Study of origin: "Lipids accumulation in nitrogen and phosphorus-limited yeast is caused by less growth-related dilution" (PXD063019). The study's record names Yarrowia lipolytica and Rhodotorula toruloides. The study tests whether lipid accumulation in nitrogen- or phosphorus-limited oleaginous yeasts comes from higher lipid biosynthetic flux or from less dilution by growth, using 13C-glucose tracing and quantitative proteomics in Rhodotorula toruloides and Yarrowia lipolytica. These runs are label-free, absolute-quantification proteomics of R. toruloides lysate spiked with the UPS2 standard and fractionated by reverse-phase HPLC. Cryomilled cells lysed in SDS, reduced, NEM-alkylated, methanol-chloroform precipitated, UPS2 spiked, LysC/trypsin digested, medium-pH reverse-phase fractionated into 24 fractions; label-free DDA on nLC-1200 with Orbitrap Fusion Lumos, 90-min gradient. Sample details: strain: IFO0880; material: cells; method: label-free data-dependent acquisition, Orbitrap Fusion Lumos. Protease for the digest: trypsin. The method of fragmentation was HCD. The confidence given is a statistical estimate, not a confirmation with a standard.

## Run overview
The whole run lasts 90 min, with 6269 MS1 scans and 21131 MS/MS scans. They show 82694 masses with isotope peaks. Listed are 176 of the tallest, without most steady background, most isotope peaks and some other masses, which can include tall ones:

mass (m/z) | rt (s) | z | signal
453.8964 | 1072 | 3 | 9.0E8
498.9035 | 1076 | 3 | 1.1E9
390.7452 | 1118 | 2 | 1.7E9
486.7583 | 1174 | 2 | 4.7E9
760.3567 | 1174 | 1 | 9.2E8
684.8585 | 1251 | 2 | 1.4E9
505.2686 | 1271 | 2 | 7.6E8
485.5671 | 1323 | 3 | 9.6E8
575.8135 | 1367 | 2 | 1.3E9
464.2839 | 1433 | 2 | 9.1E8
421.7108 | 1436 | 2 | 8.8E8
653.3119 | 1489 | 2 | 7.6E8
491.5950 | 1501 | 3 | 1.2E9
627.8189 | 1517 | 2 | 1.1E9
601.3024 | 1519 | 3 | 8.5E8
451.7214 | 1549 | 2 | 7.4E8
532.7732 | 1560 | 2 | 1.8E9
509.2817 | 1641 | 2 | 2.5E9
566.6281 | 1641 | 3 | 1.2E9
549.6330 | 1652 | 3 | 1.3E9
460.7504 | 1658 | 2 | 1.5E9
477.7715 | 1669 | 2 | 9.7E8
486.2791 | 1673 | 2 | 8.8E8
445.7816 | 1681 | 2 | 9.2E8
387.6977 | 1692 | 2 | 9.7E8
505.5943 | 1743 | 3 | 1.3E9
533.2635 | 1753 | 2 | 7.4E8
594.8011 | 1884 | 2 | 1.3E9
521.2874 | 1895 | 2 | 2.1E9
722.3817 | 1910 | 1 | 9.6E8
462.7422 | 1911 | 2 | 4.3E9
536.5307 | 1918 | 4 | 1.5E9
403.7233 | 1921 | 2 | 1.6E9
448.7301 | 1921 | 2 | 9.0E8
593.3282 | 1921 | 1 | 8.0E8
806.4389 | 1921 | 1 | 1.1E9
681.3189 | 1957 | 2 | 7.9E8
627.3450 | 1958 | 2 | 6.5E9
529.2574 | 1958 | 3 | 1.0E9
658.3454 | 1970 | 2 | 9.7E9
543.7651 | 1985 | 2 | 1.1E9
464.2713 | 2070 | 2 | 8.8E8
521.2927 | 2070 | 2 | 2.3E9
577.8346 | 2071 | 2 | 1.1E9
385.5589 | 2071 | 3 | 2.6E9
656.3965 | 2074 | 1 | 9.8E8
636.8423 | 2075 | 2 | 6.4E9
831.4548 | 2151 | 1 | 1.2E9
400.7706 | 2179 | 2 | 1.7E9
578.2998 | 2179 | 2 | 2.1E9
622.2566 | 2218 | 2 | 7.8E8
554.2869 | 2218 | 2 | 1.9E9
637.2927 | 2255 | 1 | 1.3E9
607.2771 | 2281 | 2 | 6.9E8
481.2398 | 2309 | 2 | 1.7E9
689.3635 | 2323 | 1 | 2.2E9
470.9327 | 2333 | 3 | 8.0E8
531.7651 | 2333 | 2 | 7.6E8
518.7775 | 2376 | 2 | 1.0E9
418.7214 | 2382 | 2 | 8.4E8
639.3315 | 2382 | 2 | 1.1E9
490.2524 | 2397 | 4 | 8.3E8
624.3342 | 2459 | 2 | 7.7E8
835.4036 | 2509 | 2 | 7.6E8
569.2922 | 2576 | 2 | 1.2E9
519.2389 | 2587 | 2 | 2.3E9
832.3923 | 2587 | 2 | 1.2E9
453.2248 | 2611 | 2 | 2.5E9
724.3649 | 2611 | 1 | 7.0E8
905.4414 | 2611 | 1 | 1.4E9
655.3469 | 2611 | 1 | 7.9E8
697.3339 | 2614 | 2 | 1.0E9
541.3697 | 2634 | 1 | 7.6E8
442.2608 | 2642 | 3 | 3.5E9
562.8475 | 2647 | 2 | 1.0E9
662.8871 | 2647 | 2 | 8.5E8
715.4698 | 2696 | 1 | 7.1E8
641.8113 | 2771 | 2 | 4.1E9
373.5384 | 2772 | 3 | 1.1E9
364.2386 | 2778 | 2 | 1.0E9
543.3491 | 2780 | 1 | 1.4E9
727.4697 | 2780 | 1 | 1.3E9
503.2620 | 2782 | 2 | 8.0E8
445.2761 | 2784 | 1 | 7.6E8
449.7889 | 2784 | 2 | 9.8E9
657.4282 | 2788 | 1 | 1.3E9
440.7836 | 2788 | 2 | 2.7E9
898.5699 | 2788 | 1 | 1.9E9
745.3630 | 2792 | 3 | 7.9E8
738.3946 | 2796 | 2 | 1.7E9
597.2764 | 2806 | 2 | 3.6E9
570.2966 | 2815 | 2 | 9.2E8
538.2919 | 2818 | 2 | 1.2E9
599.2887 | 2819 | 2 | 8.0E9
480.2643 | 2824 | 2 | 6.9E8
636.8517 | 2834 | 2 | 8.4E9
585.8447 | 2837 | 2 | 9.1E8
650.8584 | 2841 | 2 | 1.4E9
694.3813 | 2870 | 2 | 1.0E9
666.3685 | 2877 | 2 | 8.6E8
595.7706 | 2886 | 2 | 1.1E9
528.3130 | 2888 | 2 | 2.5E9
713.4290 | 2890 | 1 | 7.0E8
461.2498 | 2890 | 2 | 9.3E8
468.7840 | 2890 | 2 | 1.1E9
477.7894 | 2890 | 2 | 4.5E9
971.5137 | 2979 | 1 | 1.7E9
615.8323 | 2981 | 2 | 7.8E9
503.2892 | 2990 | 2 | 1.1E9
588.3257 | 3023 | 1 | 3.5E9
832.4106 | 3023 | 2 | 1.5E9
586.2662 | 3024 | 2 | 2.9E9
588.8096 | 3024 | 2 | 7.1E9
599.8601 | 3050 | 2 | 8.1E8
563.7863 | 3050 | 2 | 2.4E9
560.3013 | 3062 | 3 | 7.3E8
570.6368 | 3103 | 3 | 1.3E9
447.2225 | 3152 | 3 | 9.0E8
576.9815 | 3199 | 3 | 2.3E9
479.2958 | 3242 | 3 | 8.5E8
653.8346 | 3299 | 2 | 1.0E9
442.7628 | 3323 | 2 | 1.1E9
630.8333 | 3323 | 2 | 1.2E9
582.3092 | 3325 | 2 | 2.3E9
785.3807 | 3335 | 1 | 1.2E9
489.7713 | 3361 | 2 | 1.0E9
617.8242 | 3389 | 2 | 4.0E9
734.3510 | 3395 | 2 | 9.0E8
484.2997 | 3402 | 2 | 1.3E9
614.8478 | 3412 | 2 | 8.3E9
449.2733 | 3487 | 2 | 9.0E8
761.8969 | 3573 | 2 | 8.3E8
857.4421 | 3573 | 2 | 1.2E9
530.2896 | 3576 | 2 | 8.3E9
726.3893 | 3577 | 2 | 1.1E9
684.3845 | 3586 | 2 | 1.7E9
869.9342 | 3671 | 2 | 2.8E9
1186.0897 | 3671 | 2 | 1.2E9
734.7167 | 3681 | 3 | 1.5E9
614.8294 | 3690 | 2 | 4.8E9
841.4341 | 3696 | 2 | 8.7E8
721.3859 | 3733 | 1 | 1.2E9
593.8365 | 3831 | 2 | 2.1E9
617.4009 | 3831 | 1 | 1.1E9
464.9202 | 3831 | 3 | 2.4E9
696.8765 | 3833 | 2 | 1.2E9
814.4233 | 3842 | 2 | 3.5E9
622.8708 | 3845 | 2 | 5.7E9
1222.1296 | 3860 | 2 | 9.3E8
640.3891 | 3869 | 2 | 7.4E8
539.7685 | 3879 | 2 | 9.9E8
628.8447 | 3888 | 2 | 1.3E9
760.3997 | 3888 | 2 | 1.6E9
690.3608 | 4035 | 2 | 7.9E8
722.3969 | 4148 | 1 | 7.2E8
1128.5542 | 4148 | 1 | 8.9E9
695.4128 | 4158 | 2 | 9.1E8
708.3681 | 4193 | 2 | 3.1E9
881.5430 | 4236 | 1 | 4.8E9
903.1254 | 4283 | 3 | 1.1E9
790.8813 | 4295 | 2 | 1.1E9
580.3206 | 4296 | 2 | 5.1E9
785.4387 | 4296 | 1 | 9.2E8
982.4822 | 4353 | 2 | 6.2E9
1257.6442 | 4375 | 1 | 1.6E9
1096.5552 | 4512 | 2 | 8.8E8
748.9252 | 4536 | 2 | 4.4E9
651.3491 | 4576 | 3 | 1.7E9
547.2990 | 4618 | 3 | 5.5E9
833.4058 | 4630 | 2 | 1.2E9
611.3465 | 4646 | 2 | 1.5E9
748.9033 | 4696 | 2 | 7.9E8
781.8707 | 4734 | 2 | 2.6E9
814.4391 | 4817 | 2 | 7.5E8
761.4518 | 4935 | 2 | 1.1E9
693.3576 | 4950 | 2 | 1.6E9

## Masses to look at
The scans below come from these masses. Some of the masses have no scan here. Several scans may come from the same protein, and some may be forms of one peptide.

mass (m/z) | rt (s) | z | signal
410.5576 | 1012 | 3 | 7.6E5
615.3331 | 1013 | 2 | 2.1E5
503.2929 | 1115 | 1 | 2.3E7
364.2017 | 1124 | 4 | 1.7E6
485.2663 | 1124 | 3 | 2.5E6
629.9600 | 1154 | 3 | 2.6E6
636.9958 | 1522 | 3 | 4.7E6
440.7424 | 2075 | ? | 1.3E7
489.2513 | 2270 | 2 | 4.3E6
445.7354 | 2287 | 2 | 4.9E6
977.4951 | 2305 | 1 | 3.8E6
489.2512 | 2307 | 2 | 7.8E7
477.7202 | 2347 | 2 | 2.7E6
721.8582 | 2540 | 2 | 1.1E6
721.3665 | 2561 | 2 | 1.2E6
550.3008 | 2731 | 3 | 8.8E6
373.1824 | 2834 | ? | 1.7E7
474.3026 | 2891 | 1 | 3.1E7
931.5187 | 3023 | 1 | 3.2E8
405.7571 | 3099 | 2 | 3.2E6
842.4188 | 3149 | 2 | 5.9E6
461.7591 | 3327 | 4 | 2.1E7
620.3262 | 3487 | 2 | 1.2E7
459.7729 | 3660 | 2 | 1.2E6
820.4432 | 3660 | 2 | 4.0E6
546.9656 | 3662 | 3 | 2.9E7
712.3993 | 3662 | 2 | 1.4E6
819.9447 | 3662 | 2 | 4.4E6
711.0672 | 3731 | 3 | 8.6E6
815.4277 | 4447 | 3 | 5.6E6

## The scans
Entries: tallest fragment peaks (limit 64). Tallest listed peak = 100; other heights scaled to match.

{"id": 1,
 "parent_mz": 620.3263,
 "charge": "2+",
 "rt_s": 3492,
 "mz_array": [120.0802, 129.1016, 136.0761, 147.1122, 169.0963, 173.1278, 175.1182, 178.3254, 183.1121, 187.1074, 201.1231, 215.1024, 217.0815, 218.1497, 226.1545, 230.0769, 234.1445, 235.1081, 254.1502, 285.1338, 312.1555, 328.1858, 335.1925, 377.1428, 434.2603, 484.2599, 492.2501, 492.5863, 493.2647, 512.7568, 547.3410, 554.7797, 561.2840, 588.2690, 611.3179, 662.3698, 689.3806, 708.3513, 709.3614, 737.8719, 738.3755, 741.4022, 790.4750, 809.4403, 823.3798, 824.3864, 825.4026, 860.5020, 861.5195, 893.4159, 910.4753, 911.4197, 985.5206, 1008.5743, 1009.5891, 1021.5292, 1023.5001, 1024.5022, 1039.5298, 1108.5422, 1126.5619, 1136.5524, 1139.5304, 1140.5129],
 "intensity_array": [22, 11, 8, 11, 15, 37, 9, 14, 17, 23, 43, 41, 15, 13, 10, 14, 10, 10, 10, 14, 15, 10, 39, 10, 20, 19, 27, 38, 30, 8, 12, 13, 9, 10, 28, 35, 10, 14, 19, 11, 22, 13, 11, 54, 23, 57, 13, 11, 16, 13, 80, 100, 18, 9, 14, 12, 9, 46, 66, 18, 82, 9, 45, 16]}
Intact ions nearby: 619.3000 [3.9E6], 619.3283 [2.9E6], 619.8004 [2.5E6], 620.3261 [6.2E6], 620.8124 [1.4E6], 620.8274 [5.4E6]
Potential peptides:
#1 LSETFDLVTSK (very high)
Labelled peaks:
  120.08 immonium F
  129.10 y1-H2O
  147.11 y1
  173.13 a2
  183.11 b2-H2O
  201.12 b2
  217.08 int SE
  234.14 y2
  312.16 b3-H2O
  328.19 int DLV
  335.19 y3
  434.26 y4
  547.34 y5
  554.78 y10-H2O++
  611.32 parent-H2O++
  662.37 y6
  809.44 y7
  1039.53 y9
  1108.54 y10-H2O
  1126.56 y10

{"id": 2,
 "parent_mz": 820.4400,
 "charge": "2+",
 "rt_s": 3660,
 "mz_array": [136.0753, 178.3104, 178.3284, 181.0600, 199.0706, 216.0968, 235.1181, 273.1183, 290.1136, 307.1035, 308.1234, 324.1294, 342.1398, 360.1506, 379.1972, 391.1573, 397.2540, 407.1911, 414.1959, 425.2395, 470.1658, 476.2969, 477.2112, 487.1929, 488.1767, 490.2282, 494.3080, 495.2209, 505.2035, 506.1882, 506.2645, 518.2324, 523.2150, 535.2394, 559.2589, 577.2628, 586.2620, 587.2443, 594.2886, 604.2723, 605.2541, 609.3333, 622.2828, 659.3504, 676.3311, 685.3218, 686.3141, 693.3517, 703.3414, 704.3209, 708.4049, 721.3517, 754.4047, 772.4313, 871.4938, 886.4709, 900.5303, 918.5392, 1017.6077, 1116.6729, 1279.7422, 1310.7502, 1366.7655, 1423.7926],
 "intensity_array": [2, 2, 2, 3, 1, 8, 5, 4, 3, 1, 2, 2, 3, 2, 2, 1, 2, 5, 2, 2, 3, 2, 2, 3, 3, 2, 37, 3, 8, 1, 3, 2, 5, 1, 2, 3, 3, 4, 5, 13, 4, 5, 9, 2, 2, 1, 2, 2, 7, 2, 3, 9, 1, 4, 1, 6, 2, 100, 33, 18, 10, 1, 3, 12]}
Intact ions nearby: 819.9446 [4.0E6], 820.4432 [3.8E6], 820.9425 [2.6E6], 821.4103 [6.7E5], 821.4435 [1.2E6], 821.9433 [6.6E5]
Potential peptides:
#1 SQGSYVVPIVDPHLK isolated at M+1 (high)
Labelled peaks:
  136.08 immonium Y
  199.07 b2-NH3
  216.10 b2
  235.12 int PH
  273.12 b3
  290.11 int GSY-H2O
  308.12 int GSY
  342.14 b4-H2O
  360.15 b4
  397.25 y3
  407.19 int GSYV
  425.24 int PIVD
  476.30 y4-H2O
  494.31 y4
  495.22 a5
  505.20 b5-H2O
  506.19 b5-NH3
  523.22 b5
  594.29 a6
  604.27 b6-H2O
  605.25 b6-NH3
  609.33 y5
  622.28 b6
  659.35 int PIVDPH
  693.35 a7
  703.34 b7-H2O
  704.32 b7-NH3
  708.40 y6
  721.35 b7
  900.53 y8-H2O
  918.54 y8
  1017.61 y9
  1116.67 y10
  1279.74 y11
  1366.77 y12
  1423.79 y13

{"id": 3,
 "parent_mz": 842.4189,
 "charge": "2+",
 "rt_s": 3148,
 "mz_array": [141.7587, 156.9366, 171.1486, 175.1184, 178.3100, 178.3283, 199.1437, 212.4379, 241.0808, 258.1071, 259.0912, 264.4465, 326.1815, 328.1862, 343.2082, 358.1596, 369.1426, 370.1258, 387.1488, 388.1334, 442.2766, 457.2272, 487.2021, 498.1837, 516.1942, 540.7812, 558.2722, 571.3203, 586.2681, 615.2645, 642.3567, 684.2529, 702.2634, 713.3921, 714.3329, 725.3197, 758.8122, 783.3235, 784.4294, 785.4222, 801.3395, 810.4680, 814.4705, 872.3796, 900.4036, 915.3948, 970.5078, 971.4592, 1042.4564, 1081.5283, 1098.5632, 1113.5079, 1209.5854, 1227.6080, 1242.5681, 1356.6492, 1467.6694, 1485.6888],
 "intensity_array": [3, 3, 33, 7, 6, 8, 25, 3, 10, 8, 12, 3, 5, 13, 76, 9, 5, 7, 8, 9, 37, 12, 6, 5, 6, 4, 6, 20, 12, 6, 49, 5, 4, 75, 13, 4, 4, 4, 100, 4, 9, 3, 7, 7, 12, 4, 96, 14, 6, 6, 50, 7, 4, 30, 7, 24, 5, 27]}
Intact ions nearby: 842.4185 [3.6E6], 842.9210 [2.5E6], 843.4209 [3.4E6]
Potential peptides:
#1 VVEEEQWAAAEVPAR (very high)
Labelled peaks:
  171.15 a2
  175.12 y1
  199.14 b2
  241.08 int EE-H2O
  258.11 int EQ
  259.09 int EE
  326.18 y3-NH3
  328.19 b3
  343.21 y3
  358.16 int VEE
  369.14 int EEQ-H2O
  370.13 int EEE-H2O
  387.15 int EEQ
  388.13 int EEE
  442.28 y4
  457.23 b4
  487.20 int VEEE
  516.19 int EEEQ
  540.78 y10-H2O++
  558.27 a5
  571.32 y5
  586.27 b5
  642.36 y6
  713.39 y7
  714.33 b6
  784.43 y8
  900.40 b7
  970.51 y9
  1081.53 y10-NH3
  1098.56 y10
  1113.51 b10
  1209.59 y11-H2O
  1227.61 y11
  1242.57 b11
  1356.65 y12
  1467.67 y13-H2O
  1485.69 y13

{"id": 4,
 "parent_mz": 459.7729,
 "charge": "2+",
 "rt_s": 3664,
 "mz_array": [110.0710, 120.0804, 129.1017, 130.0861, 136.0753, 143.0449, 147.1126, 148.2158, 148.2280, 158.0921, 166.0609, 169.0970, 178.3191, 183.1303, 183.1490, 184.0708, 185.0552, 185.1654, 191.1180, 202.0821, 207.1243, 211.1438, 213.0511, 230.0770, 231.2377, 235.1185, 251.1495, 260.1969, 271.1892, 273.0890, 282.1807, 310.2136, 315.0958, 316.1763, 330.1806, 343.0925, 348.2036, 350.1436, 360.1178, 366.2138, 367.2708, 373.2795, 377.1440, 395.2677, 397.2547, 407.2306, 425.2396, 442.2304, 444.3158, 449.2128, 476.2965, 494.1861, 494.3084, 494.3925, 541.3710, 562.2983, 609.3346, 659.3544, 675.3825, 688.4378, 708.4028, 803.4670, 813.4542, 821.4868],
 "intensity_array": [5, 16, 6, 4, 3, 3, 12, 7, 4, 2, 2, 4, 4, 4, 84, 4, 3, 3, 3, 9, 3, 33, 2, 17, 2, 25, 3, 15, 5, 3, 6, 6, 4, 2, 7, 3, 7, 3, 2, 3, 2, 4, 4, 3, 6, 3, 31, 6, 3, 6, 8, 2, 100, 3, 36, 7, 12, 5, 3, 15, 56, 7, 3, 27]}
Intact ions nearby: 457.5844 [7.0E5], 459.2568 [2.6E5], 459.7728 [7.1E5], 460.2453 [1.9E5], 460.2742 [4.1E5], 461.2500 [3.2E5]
Potential peptides:
#1 PIVDPHLK (very high)
Labelled peaks:
  110.07 immonium H
  129.10 y1-H2O
  130.09 y1-NH3
  147.11 y1
  183.15 a2
  207.12 int PH-CO
  211.14 b2
  235.12 int PH
  251.15 int HL
  260.20 y2
  310.21 b3
  330.18 b6++
  348.20 int PHL
  350.14 int DPH
  397.25 y3
  407.23 b4-H2O
  425.24 b4
  449.21 int VDPH
  476.30 y4-H2O
  494.31 y4
  609.33 y5
  659.35 b6
  708.40 y6
  821.49 y7

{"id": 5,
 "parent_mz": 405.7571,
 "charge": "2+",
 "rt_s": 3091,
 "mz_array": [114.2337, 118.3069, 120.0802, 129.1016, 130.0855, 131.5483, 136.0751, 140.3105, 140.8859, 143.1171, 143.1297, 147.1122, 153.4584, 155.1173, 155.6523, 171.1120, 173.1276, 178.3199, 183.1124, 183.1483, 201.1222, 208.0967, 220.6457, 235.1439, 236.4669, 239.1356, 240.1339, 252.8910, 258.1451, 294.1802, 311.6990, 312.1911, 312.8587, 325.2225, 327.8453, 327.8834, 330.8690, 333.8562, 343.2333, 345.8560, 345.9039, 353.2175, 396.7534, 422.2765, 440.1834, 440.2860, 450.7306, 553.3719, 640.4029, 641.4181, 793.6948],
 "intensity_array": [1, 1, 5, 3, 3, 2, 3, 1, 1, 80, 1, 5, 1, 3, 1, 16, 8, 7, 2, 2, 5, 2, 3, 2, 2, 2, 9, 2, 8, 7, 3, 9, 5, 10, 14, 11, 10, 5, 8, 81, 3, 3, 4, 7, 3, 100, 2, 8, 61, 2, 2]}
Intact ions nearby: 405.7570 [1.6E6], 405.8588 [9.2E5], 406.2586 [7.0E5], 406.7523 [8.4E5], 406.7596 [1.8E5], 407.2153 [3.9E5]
Potential peptides:
#1 GLSLPPVK (high)
Labelled peaks:
  129.10 y1-H2O
  130.09 y1-NH3
  143.12 a2
  147.11 y1
  171.11 b2
  173.13 int LS-CO
  183.11 int LS-H2O
  201.12 int LS
  220.65 y4++
  240.13 b3-H2O
  258.15 b3
  294.18 int PPV
  311.70 y6-H2O++
  312.19 y6-NH3++
  325.22 y3-H2O
  343.23 y3
  353.22 b4-H2O
  396.75 parent-H2O++
  422.28 y4-H2O
  440.29 y4
  553.37 y5
  640.40 y6

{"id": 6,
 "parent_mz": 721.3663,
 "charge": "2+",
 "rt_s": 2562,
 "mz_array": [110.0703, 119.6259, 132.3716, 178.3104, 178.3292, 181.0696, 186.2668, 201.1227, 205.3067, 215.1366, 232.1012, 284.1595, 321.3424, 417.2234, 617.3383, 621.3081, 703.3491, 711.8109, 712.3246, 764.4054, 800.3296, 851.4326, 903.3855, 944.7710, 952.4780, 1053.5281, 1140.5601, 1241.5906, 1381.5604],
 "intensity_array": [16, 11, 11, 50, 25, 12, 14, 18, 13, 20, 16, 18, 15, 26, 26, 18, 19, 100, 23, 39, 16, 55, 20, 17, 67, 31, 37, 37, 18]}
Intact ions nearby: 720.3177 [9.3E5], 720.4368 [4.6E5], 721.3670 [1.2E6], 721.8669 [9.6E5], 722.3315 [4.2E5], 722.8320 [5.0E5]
Potential peptides:
#1 VTTSTTSFSIGGQR (very high)
Labelled peaks:
  201.12 b2
  284.16 b3-H2O
  417.22 y4
  617.34 y6
  621.31 y12++
  764.41 y7
  851.43 y8
  952.48 y9
  1053.53 y10
  1140.56 y11
  1241.59 y12

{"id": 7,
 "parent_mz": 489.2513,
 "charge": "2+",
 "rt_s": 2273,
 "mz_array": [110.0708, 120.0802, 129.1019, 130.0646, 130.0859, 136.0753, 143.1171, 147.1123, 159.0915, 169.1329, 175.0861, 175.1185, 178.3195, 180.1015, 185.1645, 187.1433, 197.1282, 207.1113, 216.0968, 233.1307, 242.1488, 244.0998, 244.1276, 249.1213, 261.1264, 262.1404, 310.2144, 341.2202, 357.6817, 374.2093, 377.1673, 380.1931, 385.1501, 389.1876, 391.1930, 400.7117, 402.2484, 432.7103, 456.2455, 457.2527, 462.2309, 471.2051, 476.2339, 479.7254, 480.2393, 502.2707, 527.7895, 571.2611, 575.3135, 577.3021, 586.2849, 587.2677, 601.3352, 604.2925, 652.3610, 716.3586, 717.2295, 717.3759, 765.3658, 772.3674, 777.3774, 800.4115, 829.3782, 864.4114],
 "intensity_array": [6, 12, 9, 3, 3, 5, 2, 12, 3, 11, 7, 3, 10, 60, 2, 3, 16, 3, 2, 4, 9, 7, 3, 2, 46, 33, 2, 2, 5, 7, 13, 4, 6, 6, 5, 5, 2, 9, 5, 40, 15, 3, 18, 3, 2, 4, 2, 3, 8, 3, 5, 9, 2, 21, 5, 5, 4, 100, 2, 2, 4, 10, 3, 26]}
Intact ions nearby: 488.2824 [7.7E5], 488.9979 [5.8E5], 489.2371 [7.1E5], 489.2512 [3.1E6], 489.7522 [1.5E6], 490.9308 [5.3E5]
Potential peptides:
#1 LM[Oxidation]IQVDDK (very high)
Labelled peaks:
  129.10 y1-H2O
  130.09 y1-NH3
  147.11 y1
  197.13 b2-CH4SO
  233.13 a2
  242.15 int IQ
  244.13 y2-H2O
  261.13 b2
  262.14 y2
  310.21 b3-CH4SO
  341.22 int IQV
  374.21 b3
  377.17 y3
  389.19 int M[Oxidation]IQ
  400.71 y7-CH4SO++
  432.71 y7++
  456.25 int IQVD
  457.25 parent-CH4SO++
  476.23 y4
  480.24 parent-H2O++
  502.27 b4
  586.28 y5-H2O
  587.27 y5-NH3
  601.34 b5
  604.29 y5
  652.36 b6-CH4SO
  716.36 b6
  717.38 y6
  800.41 y7-CH4SO
  864.41 y7

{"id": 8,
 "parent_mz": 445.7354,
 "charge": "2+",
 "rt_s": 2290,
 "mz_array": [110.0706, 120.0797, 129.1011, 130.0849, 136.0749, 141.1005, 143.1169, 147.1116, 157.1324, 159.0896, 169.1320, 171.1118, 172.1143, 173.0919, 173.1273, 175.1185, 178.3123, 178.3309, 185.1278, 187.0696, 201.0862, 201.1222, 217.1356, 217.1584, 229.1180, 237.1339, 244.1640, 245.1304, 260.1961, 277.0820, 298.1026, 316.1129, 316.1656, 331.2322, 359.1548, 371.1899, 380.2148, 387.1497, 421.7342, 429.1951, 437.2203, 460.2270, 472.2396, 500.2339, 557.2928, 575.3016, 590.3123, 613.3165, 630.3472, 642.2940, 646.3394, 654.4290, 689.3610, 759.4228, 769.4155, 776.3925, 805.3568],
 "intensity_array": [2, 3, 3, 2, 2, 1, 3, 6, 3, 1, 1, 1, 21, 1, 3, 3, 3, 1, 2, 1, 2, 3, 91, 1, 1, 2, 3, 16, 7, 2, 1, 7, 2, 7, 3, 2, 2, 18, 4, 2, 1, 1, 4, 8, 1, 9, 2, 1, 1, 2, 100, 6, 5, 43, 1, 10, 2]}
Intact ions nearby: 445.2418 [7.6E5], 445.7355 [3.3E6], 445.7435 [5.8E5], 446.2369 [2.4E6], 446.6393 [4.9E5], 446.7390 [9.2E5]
Potential peptides:
#1 MLAEDAIK (very high)
Labelled peaks:
  129.10 y1-H2O
  130.08 y1-NH3
  147.11 y1
  157.13 int LA-CO
  173.09 int AE-CO
  185.13 int LA
  187.07 int DA
  201.09 int AE
  217.14 a2
  245.13 b2
  260.20 y2
  298.10 int AED-H2O
  316.11 int AED
  316.17 b3
  331.23 y3
  380.21 y7++
  387.15 int AEDA
  429.20 int LAED
  437.22 parent-NH3++
  557.29 y5-H2O
  575.30 y5
  646.34 y6
  759.42 y7

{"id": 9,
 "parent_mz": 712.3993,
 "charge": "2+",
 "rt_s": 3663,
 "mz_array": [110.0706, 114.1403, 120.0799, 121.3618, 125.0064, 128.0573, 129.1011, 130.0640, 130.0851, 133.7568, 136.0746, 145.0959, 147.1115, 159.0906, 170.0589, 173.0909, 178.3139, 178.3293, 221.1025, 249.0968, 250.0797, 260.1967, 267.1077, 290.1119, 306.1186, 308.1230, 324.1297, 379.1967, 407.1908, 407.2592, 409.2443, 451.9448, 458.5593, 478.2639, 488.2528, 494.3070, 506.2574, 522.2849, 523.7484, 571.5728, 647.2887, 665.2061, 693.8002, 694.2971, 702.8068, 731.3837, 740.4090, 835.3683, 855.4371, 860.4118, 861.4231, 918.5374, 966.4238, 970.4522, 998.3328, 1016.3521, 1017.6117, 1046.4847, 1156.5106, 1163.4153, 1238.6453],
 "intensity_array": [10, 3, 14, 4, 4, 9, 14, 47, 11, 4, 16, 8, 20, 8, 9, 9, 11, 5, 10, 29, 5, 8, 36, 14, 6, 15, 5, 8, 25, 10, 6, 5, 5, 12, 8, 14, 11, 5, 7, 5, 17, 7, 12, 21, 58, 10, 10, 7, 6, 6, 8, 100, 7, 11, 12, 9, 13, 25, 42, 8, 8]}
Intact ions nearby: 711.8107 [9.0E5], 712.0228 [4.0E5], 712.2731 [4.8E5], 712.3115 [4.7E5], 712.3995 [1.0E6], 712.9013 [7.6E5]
Relative to scan 4, the neutral mass is about 505.25 Da heavier. The two peak together, so the shorter may have broken off the longer in the ion source. Recurring here: scan 4's y1, y2 and y4.
Potential peptides:
#1 GSYVVPIVDPHLK (very high)
Labelled peaks:
  110.07 immonium H
  129.10 y1-H2O
  130.09 y1-NH3
  136.07 immonium Y
  147.11 y1
  260.20 y2
  290.11 b3-H2O
  308.12 b3
  379.20 a4
  407.19 b4
  478.26 a5
  488.25 b5-H2O
  494.31 y4
  506.26 b5
  918.54 y8
  1017.61 y9

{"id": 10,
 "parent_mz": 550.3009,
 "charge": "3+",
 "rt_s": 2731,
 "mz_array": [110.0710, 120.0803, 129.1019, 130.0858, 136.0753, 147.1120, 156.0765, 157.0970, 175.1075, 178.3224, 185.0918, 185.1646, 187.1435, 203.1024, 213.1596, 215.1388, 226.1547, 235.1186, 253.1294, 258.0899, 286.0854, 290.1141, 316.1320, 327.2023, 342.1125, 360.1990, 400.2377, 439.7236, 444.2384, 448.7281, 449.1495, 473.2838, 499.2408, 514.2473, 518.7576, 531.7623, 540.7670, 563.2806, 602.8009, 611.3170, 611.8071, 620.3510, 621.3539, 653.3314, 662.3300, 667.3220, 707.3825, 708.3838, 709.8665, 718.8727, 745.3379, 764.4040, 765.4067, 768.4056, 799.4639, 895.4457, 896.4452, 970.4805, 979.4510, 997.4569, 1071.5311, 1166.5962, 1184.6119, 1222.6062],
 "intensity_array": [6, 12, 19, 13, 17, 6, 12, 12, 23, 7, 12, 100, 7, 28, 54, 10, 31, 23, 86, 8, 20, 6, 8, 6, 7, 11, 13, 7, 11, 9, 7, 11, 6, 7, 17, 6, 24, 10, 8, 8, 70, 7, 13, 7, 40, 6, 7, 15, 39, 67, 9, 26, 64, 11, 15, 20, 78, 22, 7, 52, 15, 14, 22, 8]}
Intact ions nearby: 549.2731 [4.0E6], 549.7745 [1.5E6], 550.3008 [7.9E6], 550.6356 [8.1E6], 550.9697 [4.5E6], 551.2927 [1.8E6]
Potential peptides:
#1 LVITPKPDSSGTSIPH (very high)
Labelled peaks:
  110.07 immonium H
  156.08 y1
  185.16 a2
  187.14 int IT-CO
  213.16 b2
  215.14 int IT
  226.15 int PK
  235.12 y2-H2O
  253.13 y2
  327.20 int TPK
  563.28 y11++
  602.80 y12-H2O++
  611.32 y6
  611.81 y12++
  653.33 y13-H2O++
  662.33 y13++
  709.87 y14-H2O++
  718.87 y14++
  768.41 y15++
  979.45 y10-H2O
  997.46 y10
  1222.61 y12

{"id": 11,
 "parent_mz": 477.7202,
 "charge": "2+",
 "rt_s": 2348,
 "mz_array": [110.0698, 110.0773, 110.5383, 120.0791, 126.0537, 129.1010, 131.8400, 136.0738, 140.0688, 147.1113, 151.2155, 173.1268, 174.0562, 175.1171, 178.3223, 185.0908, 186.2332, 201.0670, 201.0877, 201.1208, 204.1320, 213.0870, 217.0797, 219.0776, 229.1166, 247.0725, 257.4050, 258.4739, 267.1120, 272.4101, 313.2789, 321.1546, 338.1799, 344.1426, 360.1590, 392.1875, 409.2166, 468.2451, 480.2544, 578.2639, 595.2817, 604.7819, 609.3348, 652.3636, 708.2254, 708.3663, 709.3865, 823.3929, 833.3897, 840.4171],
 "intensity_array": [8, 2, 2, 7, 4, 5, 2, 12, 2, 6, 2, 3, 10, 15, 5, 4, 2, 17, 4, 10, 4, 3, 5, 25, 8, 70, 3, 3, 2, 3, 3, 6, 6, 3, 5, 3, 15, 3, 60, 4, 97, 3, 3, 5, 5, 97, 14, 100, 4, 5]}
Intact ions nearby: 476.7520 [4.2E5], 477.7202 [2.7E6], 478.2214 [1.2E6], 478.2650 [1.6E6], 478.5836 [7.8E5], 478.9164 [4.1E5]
Potential peptides:
#1 MDIDAAYR (very high)
Labelled peaks:
  136.07 immonium Y
  175.12 y1
  201.12 int DI-CO
  219.08 a2
  229.12 int DI
  247.07 b2
  321.15 y2-NH3
  338.18 y2
  344.14 int DID
  360.16 b3
  392.19 y3-NH3
  409.22 y3
  480.25 y4
  578.26 y5-NH3
  595.28 y5
  708.37 y6
  823.39 y7

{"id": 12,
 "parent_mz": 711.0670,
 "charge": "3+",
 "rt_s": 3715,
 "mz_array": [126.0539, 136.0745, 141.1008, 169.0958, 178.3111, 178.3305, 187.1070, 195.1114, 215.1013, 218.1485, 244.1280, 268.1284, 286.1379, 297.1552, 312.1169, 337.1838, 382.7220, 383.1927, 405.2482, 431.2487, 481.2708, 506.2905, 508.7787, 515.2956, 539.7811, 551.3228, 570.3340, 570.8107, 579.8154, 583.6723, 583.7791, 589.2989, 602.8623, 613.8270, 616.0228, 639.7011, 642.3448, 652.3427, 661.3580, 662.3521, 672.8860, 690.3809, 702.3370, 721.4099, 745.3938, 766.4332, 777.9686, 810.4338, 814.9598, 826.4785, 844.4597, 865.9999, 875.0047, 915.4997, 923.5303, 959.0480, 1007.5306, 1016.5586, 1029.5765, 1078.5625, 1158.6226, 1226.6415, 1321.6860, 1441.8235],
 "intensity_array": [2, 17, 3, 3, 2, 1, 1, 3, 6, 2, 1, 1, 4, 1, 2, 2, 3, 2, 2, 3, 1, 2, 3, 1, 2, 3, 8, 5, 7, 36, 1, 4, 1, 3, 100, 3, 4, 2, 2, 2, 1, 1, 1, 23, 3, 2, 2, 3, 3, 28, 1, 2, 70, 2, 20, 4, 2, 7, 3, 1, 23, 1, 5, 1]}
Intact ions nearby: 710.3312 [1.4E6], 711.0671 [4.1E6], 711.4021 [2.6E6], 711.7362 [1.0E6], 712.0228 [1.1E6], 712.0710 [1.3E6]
Potential peptides:
#1 VDAPPPLPPRPALPAPPTEAK (very high)
Labelled peaks:
  187.11 a2
  215.10 b2
  218.15 y2
  268.13 b3-H2O
  286.14 b3
  383.19 b4
  405.25 int PPPL
  616.02 y18+++
  639.70 y19+++
  642.34 y6
  672.89 y13++
  690.38 b7
  721.41 y14++
  810.43 y8
  826.48 y16++
  866.00 y17-H2O++
  875.00 y17++
  923.53 y9
  959.05 y19++
  1016.56 y20++
  1441.82 y14

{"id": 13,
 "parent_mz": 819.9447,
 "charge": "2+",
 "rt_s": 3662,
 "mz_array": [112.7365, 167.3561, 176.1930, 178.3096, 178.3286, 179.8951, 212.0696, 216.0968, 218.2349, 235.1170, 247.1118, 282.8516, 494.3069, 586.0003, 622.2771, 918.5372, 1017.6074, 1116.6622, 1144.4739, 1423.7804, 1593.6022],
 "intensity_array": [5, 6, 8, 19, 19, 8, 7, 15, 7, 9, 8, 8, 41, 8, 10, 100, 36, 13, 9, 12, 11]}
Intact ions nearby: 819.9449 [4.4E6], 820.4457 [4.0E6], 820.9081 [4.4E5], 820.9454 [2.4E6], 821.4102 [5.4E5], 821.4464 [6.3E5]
Against scan 9, the neutral mass is about 215.09 Da heavier. The two peak together, so the shorter may have broken off the longer in the ion source. Recurring here: that scan's y4, y8 and y9. Moved by the same mass: that scan's b4 to 622.28 (b6 here).
Potential peptides:
#1 SQGSYVVPIVDPHLK (high)
Labelled peaks:
  216.10 b2
  235.12 int PH
  494.31 y4
  622.28 b6
  918.54 y8
  1017.61 y9
  1116.66 y10
  1423.78 y13

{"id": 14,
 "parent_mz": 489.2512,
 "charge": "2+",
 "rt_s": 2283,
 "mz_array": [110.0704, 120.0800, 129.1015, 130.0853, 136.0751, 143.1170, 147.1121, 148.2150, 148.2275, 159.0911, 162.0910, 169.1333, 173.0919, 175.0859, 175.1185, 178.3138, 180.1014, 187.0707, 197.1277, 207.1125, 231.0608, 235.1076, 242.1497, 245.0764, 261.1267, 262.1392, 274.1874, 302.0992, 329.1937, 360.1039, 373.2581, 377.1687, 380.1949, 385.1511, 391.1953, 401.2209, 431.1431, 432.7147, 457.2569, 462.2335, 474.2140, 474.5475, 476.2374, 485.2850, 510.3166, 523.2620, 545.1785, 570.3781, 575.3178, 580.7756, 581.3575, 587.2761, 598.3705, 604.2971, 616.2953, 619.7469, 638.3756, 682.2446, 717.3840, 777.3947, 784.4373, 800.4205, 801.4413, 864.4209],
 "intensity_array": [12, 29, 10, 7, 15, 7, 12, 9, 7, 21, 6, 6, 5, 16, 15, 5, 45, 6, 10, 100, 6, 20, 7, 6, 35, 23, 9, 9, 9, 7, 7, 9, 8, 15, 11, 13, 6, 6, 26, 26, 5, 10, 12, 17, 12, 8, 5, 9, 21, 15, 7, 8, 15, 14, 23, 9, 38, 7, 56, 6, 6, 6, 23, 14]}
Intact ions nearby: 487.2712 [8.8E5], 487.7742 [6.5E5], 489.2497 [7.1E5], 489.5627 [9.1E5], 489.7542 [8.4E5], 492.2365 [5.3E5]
The same precursor as scan 7 and at about the same time. Recurring here: that scan's y1, y2, y3, y4, y5, y6, y7 and y7++.
Potential peptides:
#1 LM[Oxidation]IQVDDK (very high)
Labelled peaks:
  129.10 y1-H2O
  130.09 y1-NH3
  147.11 y1
  197.13 b2-CH4SO
  261.13 b2
  262.14 y2
  377.17 y3
  432.71 y7++
  457.26 parent-CH4SO++
  476.24 y4
  587.28 y5-NH3
  604.30 y5
  717.38 y6
  800.42 y7-CH4SO
  864.42 y7

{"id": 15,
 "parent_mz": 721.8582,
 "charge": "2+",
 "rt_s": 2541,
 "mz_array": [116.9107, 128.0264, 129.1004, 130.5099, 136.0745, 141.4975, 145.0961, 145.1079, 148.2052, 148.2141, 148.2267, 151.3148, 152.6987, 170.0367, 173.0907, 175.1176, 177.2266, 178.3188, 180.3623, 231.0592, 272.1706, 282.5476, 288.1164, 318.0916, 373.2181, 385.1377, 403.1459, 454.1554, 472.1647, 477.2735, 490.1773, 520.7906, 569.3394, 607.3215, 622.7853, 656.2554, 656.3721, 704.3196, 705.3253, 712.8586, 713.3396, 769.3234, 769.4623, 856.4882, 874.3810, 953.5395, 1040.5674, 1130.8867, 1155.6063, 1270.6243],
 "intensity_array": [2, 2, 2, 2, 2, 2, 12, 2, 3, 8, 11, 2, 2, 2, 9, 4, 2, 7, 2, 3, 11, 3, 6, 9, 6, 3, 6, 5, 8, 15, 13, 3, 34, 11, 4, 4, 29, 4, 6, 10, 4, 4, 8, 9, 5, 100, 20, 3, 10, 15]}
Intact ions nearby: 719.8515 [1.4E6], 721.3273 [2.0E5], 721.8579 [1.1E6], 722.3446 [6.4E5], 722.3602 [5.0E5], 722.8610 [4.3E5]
Potential peptides:
#1 TADDSPSLSPVTPR (very high)
Labelled peaks:
  145.10 a2
  173.09 b2
  175.12 y1
  231.06 int DD
  272.17 y2
  288.12 b3
  318.09 int DDS
  373.22 y3
  385.14 b4-H2O
  403.15 b4
  472.16 b5-H2O
  477.27 y9++
  490.18 b5
  520.79 y10++
  569.34 y5
  656.26 b7-H2O
  656.37 y6
  712.86 parent-H2O++
  713.34 parent-NH3++
  769.46 y7
  856.49 y8
  874.38 b9
  953.54 y9
  1040.57 y10
  1155.61 y11
  1270.62 y12

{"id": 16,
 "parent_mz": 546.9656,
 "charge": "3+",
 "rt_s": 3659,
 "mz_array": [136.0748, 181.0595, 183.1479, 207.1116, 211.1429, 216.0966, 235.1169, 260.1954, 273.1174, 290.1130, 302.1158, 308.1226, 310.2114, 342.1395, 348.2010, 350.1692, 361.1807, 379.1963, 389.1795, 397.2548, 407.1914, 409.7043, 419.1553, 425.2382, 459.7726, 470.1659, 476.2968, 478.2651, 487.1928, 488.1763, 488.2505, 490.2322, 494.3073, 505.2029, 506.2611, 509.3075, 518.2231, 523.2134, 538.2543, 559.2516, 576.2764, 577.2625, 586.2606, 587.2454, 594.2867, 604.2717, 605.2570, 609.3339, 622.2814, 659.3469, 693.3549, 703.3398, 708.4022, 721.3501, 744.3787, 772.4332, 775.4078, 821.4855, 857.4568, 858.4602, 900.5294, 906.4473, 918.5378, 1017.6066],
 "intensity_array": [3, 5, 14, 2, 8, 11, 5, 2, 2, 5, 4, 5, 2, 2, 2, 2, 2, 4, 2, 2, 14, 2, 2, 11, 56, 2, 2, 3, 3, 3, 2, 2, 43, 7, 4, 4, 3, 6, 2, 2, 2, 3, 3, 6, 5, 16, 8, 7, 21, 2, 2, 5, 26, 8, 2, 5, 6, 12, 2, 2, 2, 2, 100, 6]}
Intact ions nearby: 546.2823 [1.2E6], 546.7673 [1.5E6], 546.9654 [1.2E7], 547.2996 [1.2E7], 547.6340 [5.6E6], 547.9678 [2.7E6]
The same neutral mass as scan 13, at another charge and at about the same time. The peaks in common include that scan's b2, b6, y4, y8 and y9.
Potential peptides:
#1 SQGSYVVPIVDPHLK (very high)
Labelled peaks:
  136.07 immonium Y
  183.15 int PI-CO
  211.14 int PI
  216.10 b2
  235.12 int PH
  260.20 y2
  273.12 b3
  290.11 int GSY-H2O
  308.12 int GSY
  310.21 int VPI
  342.14 b4-H2O
  348.20 int PHL
  350.17 int SYV
  397.25 y3
  407.19 int GSYV
  425.24 int PIVD
  459.77 y8++
  476.30 y4-H2O
  494.31 y4
  505.20 b5-H2O
  509.31 y9++
  523.21 b5
  594.29 a6
  604.27 b6-H2O
  605.26 b6-NH3
  609.33 y5
  622.28 b6
  659.35 int PIVDPH
  693.35 a7
  703.34 b7-H2O
  708.40 y6
  721.35 b7
  821.49 y7
  900.53 y8-H2O
  918.54 y8
  1017.61 y9

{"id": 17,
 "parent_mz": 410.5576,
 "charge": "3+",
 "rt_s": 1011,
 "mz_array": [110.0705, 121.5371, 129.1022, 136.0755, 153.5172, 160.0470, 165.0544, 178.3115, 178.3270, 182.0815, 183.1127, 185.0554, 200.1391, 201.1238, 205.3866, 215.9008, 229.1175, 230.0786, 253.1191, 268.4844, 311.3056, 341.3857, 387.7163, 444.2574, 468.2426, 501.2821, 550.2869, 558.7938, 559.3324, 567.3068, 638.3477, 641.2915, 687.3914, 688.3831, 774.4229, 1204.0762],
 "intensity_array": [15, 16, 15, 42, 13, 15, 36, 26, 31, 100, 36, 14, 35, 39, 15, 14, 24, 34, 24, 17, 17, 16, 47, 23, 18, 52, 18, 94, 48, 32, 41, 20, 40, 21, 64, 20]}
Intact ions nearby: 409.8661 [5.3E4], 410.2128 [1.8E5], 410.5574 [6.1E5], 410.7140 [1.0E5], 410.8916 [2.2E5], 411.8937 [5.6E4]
Potential peptides:
#1 LDNLSQGAQRK (very high)
Labelled peaks:
  129.10 y1-H2O
  201.12 a2
  229.12 b2
  387.72 y7++
  444.26 y8++
  501.28 y9++
  558.79 y10++
  559.33 y5
  687.39 y6
  774.42 y7

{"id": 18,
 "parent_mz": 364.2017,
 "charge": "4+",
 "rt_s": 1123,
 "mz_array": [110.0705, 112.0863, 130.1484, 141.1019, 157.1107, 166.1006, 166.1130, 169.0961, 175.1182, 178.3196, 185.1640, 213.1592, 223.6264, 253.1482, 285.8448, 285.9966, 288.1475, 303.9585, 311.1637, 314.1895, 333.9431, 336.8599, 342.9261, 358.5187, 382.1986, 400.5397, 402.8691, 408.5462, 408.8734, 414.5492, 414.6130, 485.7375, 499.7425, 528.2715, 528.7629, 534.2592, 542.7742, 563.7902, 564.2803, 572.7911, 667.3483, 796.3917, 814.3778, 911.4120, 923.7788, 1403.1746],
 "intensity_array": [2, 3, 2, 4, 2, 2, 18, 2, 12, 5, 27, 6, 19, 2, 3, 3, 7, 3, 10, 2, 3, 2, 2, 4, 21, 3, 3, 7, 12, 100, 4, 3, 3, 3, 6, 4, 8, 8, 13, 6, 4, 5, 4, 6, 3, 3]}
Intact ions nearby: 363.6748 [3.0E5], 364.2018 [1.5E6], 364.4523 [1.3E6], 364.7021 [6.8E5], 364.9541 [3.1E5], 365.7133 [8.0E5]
Potential peptides:
#1 LVPANRVEEDRR (high)
Labelled peaks:
  112.09 immonium R-NH3
  141.10 int PA-CO
  166.11 y2++
  169.10 int PA
  175.12 y1
  185.16 a2
  213.16 b2
  223.63 y3++
  288.15 y4++
  311.16 y10++++
  314.19 y2-NH3
  358.52 y8+++
  382.20 y9+++
  414.55 y10+++
  528.27 y8-H2O++
  528.76 y8-NH3++
  563.79 y9-H2O++
  564.28 y9-NH3++
  572.79 y9++
  667.35 int PANRVE

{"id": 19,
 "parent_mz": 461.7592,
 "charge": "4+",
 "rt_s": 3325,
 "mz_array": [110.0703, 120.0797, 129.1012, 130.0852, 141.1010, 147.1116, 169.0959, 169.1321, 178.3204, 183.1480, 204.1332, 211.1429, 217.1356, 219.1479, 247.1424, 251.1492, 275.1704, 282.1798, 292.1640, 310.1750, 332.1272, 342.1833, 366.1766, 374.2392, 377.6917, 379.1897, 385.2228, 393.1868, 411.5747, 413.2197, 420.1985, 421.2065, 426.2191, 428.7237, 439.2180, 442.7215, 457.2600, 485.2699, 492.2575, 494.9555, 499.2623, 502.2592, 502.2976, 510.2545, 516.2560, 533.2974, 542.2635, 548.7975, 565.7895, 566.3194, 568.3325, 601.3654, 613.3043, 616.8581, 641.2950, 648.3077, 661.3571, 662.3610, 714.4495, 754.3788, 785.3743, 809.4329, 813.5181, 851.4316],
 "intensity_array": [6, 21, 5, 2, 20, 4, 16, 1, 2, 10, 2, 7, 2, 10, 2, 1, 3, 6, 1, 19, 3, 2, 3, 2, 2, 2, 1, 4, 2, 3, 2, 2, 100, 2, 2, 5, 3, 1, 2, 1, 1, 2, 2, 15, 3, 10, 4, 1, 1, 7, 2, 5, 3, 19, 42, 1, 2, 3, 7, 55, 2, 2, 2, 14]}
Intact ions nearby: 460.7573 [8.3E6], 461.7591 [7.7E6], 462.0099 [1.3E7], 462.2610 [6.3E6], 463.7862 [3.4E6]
Potential peptides:
#1 FVDLHPGGAHVLVQVAGK (very high)
Labelled peaks:
  110.07 immonium H
  120.08 immonium F
  129.10 y1-H2O
  130.09 y1-NH3
  147.11 y1
  204.13 y2
  219.15 a2
  247.14 b2
  275.17 y3
  366.18 int DLH
  374.24 y4
  411.57 y13+++
  420.20 int PGGAH
  457.26 y14+++
  485.27 y5-NH3
  494.96 y15+++
  502.30 y5
  516.26 b10++
  533.30 y16+++
  565.79 b11++
  566.32 y17+++
  568.33 y12++
  601.37 y6
  616.86 y13++
  714.45 y7
  813.52 y8

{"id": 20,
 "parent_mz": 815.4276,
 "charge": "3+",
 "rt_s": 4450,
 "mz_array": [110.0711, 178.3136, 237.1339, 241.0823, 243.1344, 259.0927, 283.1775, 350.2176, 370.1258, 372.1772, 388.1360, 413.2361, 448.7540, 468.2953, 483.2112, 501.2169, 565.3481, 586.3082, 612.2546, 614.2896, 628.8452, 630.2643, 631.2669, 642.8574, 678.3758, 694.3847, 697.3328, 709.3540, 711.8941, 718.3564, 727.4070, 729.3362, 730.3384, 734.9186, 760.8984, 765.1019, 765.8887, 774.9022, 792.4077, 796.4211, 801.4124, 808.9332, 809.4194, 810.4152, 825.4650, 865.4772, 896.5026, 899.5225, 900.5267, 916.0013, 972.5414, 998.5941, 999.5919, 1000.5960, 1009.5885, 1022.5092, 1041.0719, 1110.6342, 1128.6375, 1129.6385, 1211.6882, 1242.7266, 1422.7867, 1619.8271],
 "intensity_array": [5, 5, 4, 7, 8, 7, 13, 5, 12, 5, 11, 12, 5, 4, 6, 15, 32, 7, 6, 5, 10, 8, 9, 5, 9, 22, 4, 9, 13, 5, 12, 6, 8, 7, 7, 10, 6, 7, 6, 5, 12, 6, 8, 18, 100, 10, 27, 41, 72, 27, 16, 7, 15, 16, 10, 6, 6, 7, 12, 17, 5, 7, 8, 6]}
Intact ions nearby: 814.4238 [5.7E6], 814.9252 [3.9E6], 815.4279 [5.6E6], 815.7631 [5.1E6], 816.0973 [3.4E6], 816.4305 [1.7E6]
Potential peptides:
#1 C[Trioxidation]LVHITLGHPNTTLAPYPPPVR (high)
Labelled peaks:
  110.07 immonium H
  237.13 int VH
  283.18 y5++
  350.22 int LVH
  413.24 y7++
  448.75 y8++
  468.30 y4
  501.22 b4
  565.35 y5
  694.38 y19+++
  697.33 b6-H2O
  709.35 b13-H2O++
  711.89 y13++
  718.36 b13++
  727.41 y20+++
  765.10 y21+++
  765.89 b14-H2O++
  774.90 b14++
  801.41 b15-H2O++
  808.93 y15++
  810.42 b15++
  825.47 y7
  865.48 y16++
  896.50 y8
  916.00 y17++
  972.54 y18++
  1009.59 y9
  1022.51 b9
  1041.07 y19++
  1110.63 y10
  1211.69 y11
  1422.79 y13
  1619.83 b15

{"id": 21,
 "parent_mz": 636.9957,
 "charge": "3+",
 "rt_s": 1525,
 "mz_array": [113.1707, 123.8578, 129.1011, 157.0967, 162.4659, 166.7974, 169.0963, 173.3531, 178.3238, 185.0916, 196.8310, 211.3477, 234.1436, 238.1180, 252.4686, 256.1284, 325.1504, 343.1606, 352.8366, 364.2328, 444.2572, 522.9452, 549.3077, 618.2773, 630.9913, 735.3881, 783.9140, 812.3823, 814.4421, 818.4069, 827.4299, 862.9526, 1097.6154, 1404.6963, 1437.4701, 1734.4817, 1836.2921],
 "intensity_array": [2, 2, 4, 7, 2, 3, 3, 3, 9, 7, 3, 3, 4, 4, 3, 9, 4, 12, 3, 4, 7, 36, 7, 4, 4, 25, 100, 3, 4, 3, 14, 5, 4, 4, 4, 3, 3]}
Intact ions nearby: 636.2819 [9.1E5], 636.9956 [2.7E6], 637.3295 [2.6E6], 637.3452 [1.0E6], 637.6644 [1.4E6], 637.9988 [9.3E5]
Potential peptides:
#1 SPASPPSSTPSVNQKPTAR (high)
Labelled peaks:
  157.10 a2
  169.10 int PA
  185.09 b2
  238.12 b3-H2O
  256.13 b3
  325.15 b4-H2O
  343.16 b4
  444.26 y4
  549.31 y10++
  630.99 parent-H2O+++
  735.39 y14++
  783.91 y15++
  812.38 b9
  814.44 y7
  827.43 y16++
  862.95 y17++
  1097.62 y10

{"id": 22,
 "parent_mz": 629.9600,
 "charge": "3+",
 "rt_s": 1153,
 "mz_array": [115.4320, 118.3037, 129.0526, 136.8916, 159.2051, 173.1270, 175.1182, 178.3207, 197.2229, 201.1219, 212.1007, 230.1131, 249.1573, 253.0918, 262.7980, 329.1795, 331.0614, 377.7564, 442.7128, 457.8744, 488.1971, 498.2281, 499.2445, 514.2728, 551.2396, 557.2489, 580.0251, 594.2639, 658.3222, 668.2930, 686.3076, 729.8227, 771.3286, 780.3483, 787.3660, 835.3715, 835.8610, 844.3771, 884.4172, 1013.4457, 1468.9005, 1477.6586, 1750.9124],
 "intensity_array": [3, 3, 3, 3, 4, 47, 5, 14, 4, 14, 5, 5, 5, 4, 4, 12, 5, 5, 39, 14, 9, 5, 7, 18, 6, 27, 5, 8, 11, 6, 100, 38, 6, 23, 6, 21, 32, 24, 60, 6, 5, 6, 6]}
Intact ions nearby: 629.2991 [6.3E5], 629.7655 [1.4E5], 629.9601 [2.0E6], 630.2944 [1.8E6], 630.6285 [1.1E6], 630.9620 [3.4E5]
Potential peptides:
#1 SIQTSPSSSEPESSTAHR (very high)
Labelled peaks:
  173.13 a2
  175.12 y1
  201.12 b2
  212.10 int QT-H2O
  230.11 int QT
  329.18 b3
  442.71 y8++
  488.20 int PSSSE
  498.23 y9-H2O++
  499.24 b5-H2O
  594.26 y11++
  658.32 y6
  686.31 y13++
  729.82 y14++
  780.35 y15++
  787.37 y7
  835.37 y16-H2O++
  835.86 y16-NH3++
  844.38 y16++
  884.42 y8

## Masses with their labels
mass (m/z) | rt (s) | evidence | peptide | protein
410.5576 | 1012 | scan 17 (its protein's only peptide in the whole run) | LDNLSQGAQRK | BY PROTMAP: gi|647394802|emb|CDR36036.1| RHTO0S01e12772g1_1 [Rhodosporidium toruloides] (A0A0K3C6M6) (rests on one peptide)
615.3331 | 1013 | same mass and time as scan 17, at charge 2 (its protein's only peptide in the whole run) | LDNLSQGAQRK | BY PROTMAP: gi|647394802|emb|CDR36036.1| RHTO0S01e12772g1_1 [Rhodosporidium toruloides] (A0A0K3C6M6) (rests on one peptide)
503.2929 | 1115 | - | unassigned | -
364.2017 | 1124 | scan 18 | LVPANRVEEDRR | Cyclin-dependent protein kinase inhibitor (A0A0K3CLC3)
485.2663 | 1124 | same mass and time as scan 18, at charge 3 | LVPANRVEEDRR | Cyclin-dependent protein kinase inhibitor (A0A0K3CLC3)
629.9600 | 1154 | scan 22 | SIQTSPSSSEPESSTAHR | Cyclin-dependent protein kinase inhibitor (A0A0K3CLC3)
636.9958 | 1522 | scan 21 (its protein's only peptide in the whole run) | SPASPPSSTPSVNQKPTAR | BY PROTMAP: gi|472584611|gb|EMS22197.1| WD repeat protein [Rhodosporidium toruloides NP11] gi|647399282|emb|CDR43849.1| RHTO0S08e06986g1_1 [Rhodosporidium toruloides] (A0A0K3CIS9) (rests on one peptide)
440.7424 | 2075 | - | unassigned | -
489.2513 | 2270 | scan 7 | LM[Oxidation]IQVDDK | Iron-sulfur cluster assembly protein (A0A0K3CKI2)
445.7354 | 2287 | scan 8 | MLAEDAIK | Iron-sulfur cluster assembly protein (A0A0K3CKI2)
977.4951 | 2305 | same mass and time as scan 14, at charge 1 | LM[Oxidation]IQVDDK | Iron-sulfur cluster assembly protein (A0A0K3CKI2)
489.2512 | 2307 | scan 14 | LM[Oxidation]IQVDDK | Iron-sulfur cluster assembly protein (A0A0K3CKI2)
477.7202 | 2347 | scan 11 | MDIDAAYR | ubiquitinyl hydrolase 1 (A0A0K3C9Q1)
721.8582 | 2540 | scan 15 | TADDSPSLSPVTPR | Ras guanine nucleotide exchange factor domain-containing protein (A0A2T0A3M4)
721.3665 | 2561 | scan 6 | VTTSTTSFSIGGQR | Ras guanine nucleotide exchange factor domain-containing protein (A0A2T0A3M4)
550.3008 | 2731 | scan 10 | LVITPKPDSSGTSIPH | Cyclin-dependent protein kinase inhibitor (A0A0K3CLC3)
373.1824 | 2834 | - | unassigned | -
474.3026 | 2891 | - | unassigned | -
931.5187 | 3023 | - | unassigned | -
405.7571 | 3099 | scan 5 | GLSLPPVK | Iron-sulfur cluster assembly protein (A0A0K3CKI2)
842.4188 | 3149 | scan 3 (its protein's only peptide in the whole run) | VVEEEQWAAAEVPAR | Retrograde transporter (A0A2T0A6M7) (rests on one peptide)
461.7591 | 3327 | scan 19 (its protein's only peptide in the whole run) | FVDLHPGGAHVLVQVAGK | RHTO0S03e08218g1_1 (A0A061AL51) (rests on one peptide)
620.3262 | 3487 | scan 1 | LSETFDLVTSK | Ras guanine nucleotide exchange factor domain-containing protein (A0A2T0A3M4)
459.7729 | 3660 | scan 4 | PIVDPHLK | Cyclin-dependent protein kinase inhibitor (A0A0K3CLC3)
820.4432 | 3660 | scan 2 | SQGSYVVPIVDPHLK isolated at M+1 | Cyclin-dependent protein kinase inhibitor (A0A0K3CLC3)
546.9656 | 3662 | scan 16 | SQGSYVVPIVDPHLK | Cyclin-dependent protein kinase inhibitor (A0A0K3CLC3)
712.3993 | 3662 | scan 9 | GSYVVPIVDPHLK | Cyclin-dependent protein kinase inhibitor (A0A0K3CLC3)
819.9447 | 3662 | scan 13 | SQGSYVVPIVDPHLK | Cyclin-dependent protein kinase inhibitor (A0A0K3CLC3)
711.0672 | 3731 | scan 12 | VDAPPPLPPRPALPAPPTEAK | ubiquitinyl hydrolase 1 (A0A0K3C9Q1)
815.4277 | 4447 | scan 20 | C[Trioxidation]LVHITLGHPNTTLAPYPPPVR | Cyclin-dependent protein kinase inhibitor (A0A0K3CLC3)

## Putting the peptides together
- Scans 1, 6 and 15: 3 peptides of Ras guanine nucleotide exchange factor domain-containing protein (AAT19DRAFT_16535, A0A2T0A3M4). These scans cover residues 448-461, 874-887 and 1102-1112 of its 1269 residues.
- Scans 2, 4, 9, 10, 13, 16, 18, 20 and 22: 7 peptides of Cyclin-dependent protein kinase inhibitor (FGENESH: predicted gene_7.247, A0A0K3CLC3). These scans cover residues 675-696, 711-726, 779-793, 979-996 and 1048-1059 of its 1137 residues.
- Scans 5, 7, 8 and 14: 3 peptides of Iron-sulfur cluster assembly protein (FGENESH: predicted gene_12.195, A0A0K3CKI2). These scans cover residues 70-77, 123-130 and 135-142 of its 186 residues.
- Scans 11 and 12: 2 peptides of ubiquitinyl hydrolase 1 (FGENESH: predicted gene_2.633, A0A0K3C9Q1). These scans cover residues 833-840 and 1143-1163 of its 1536 residues.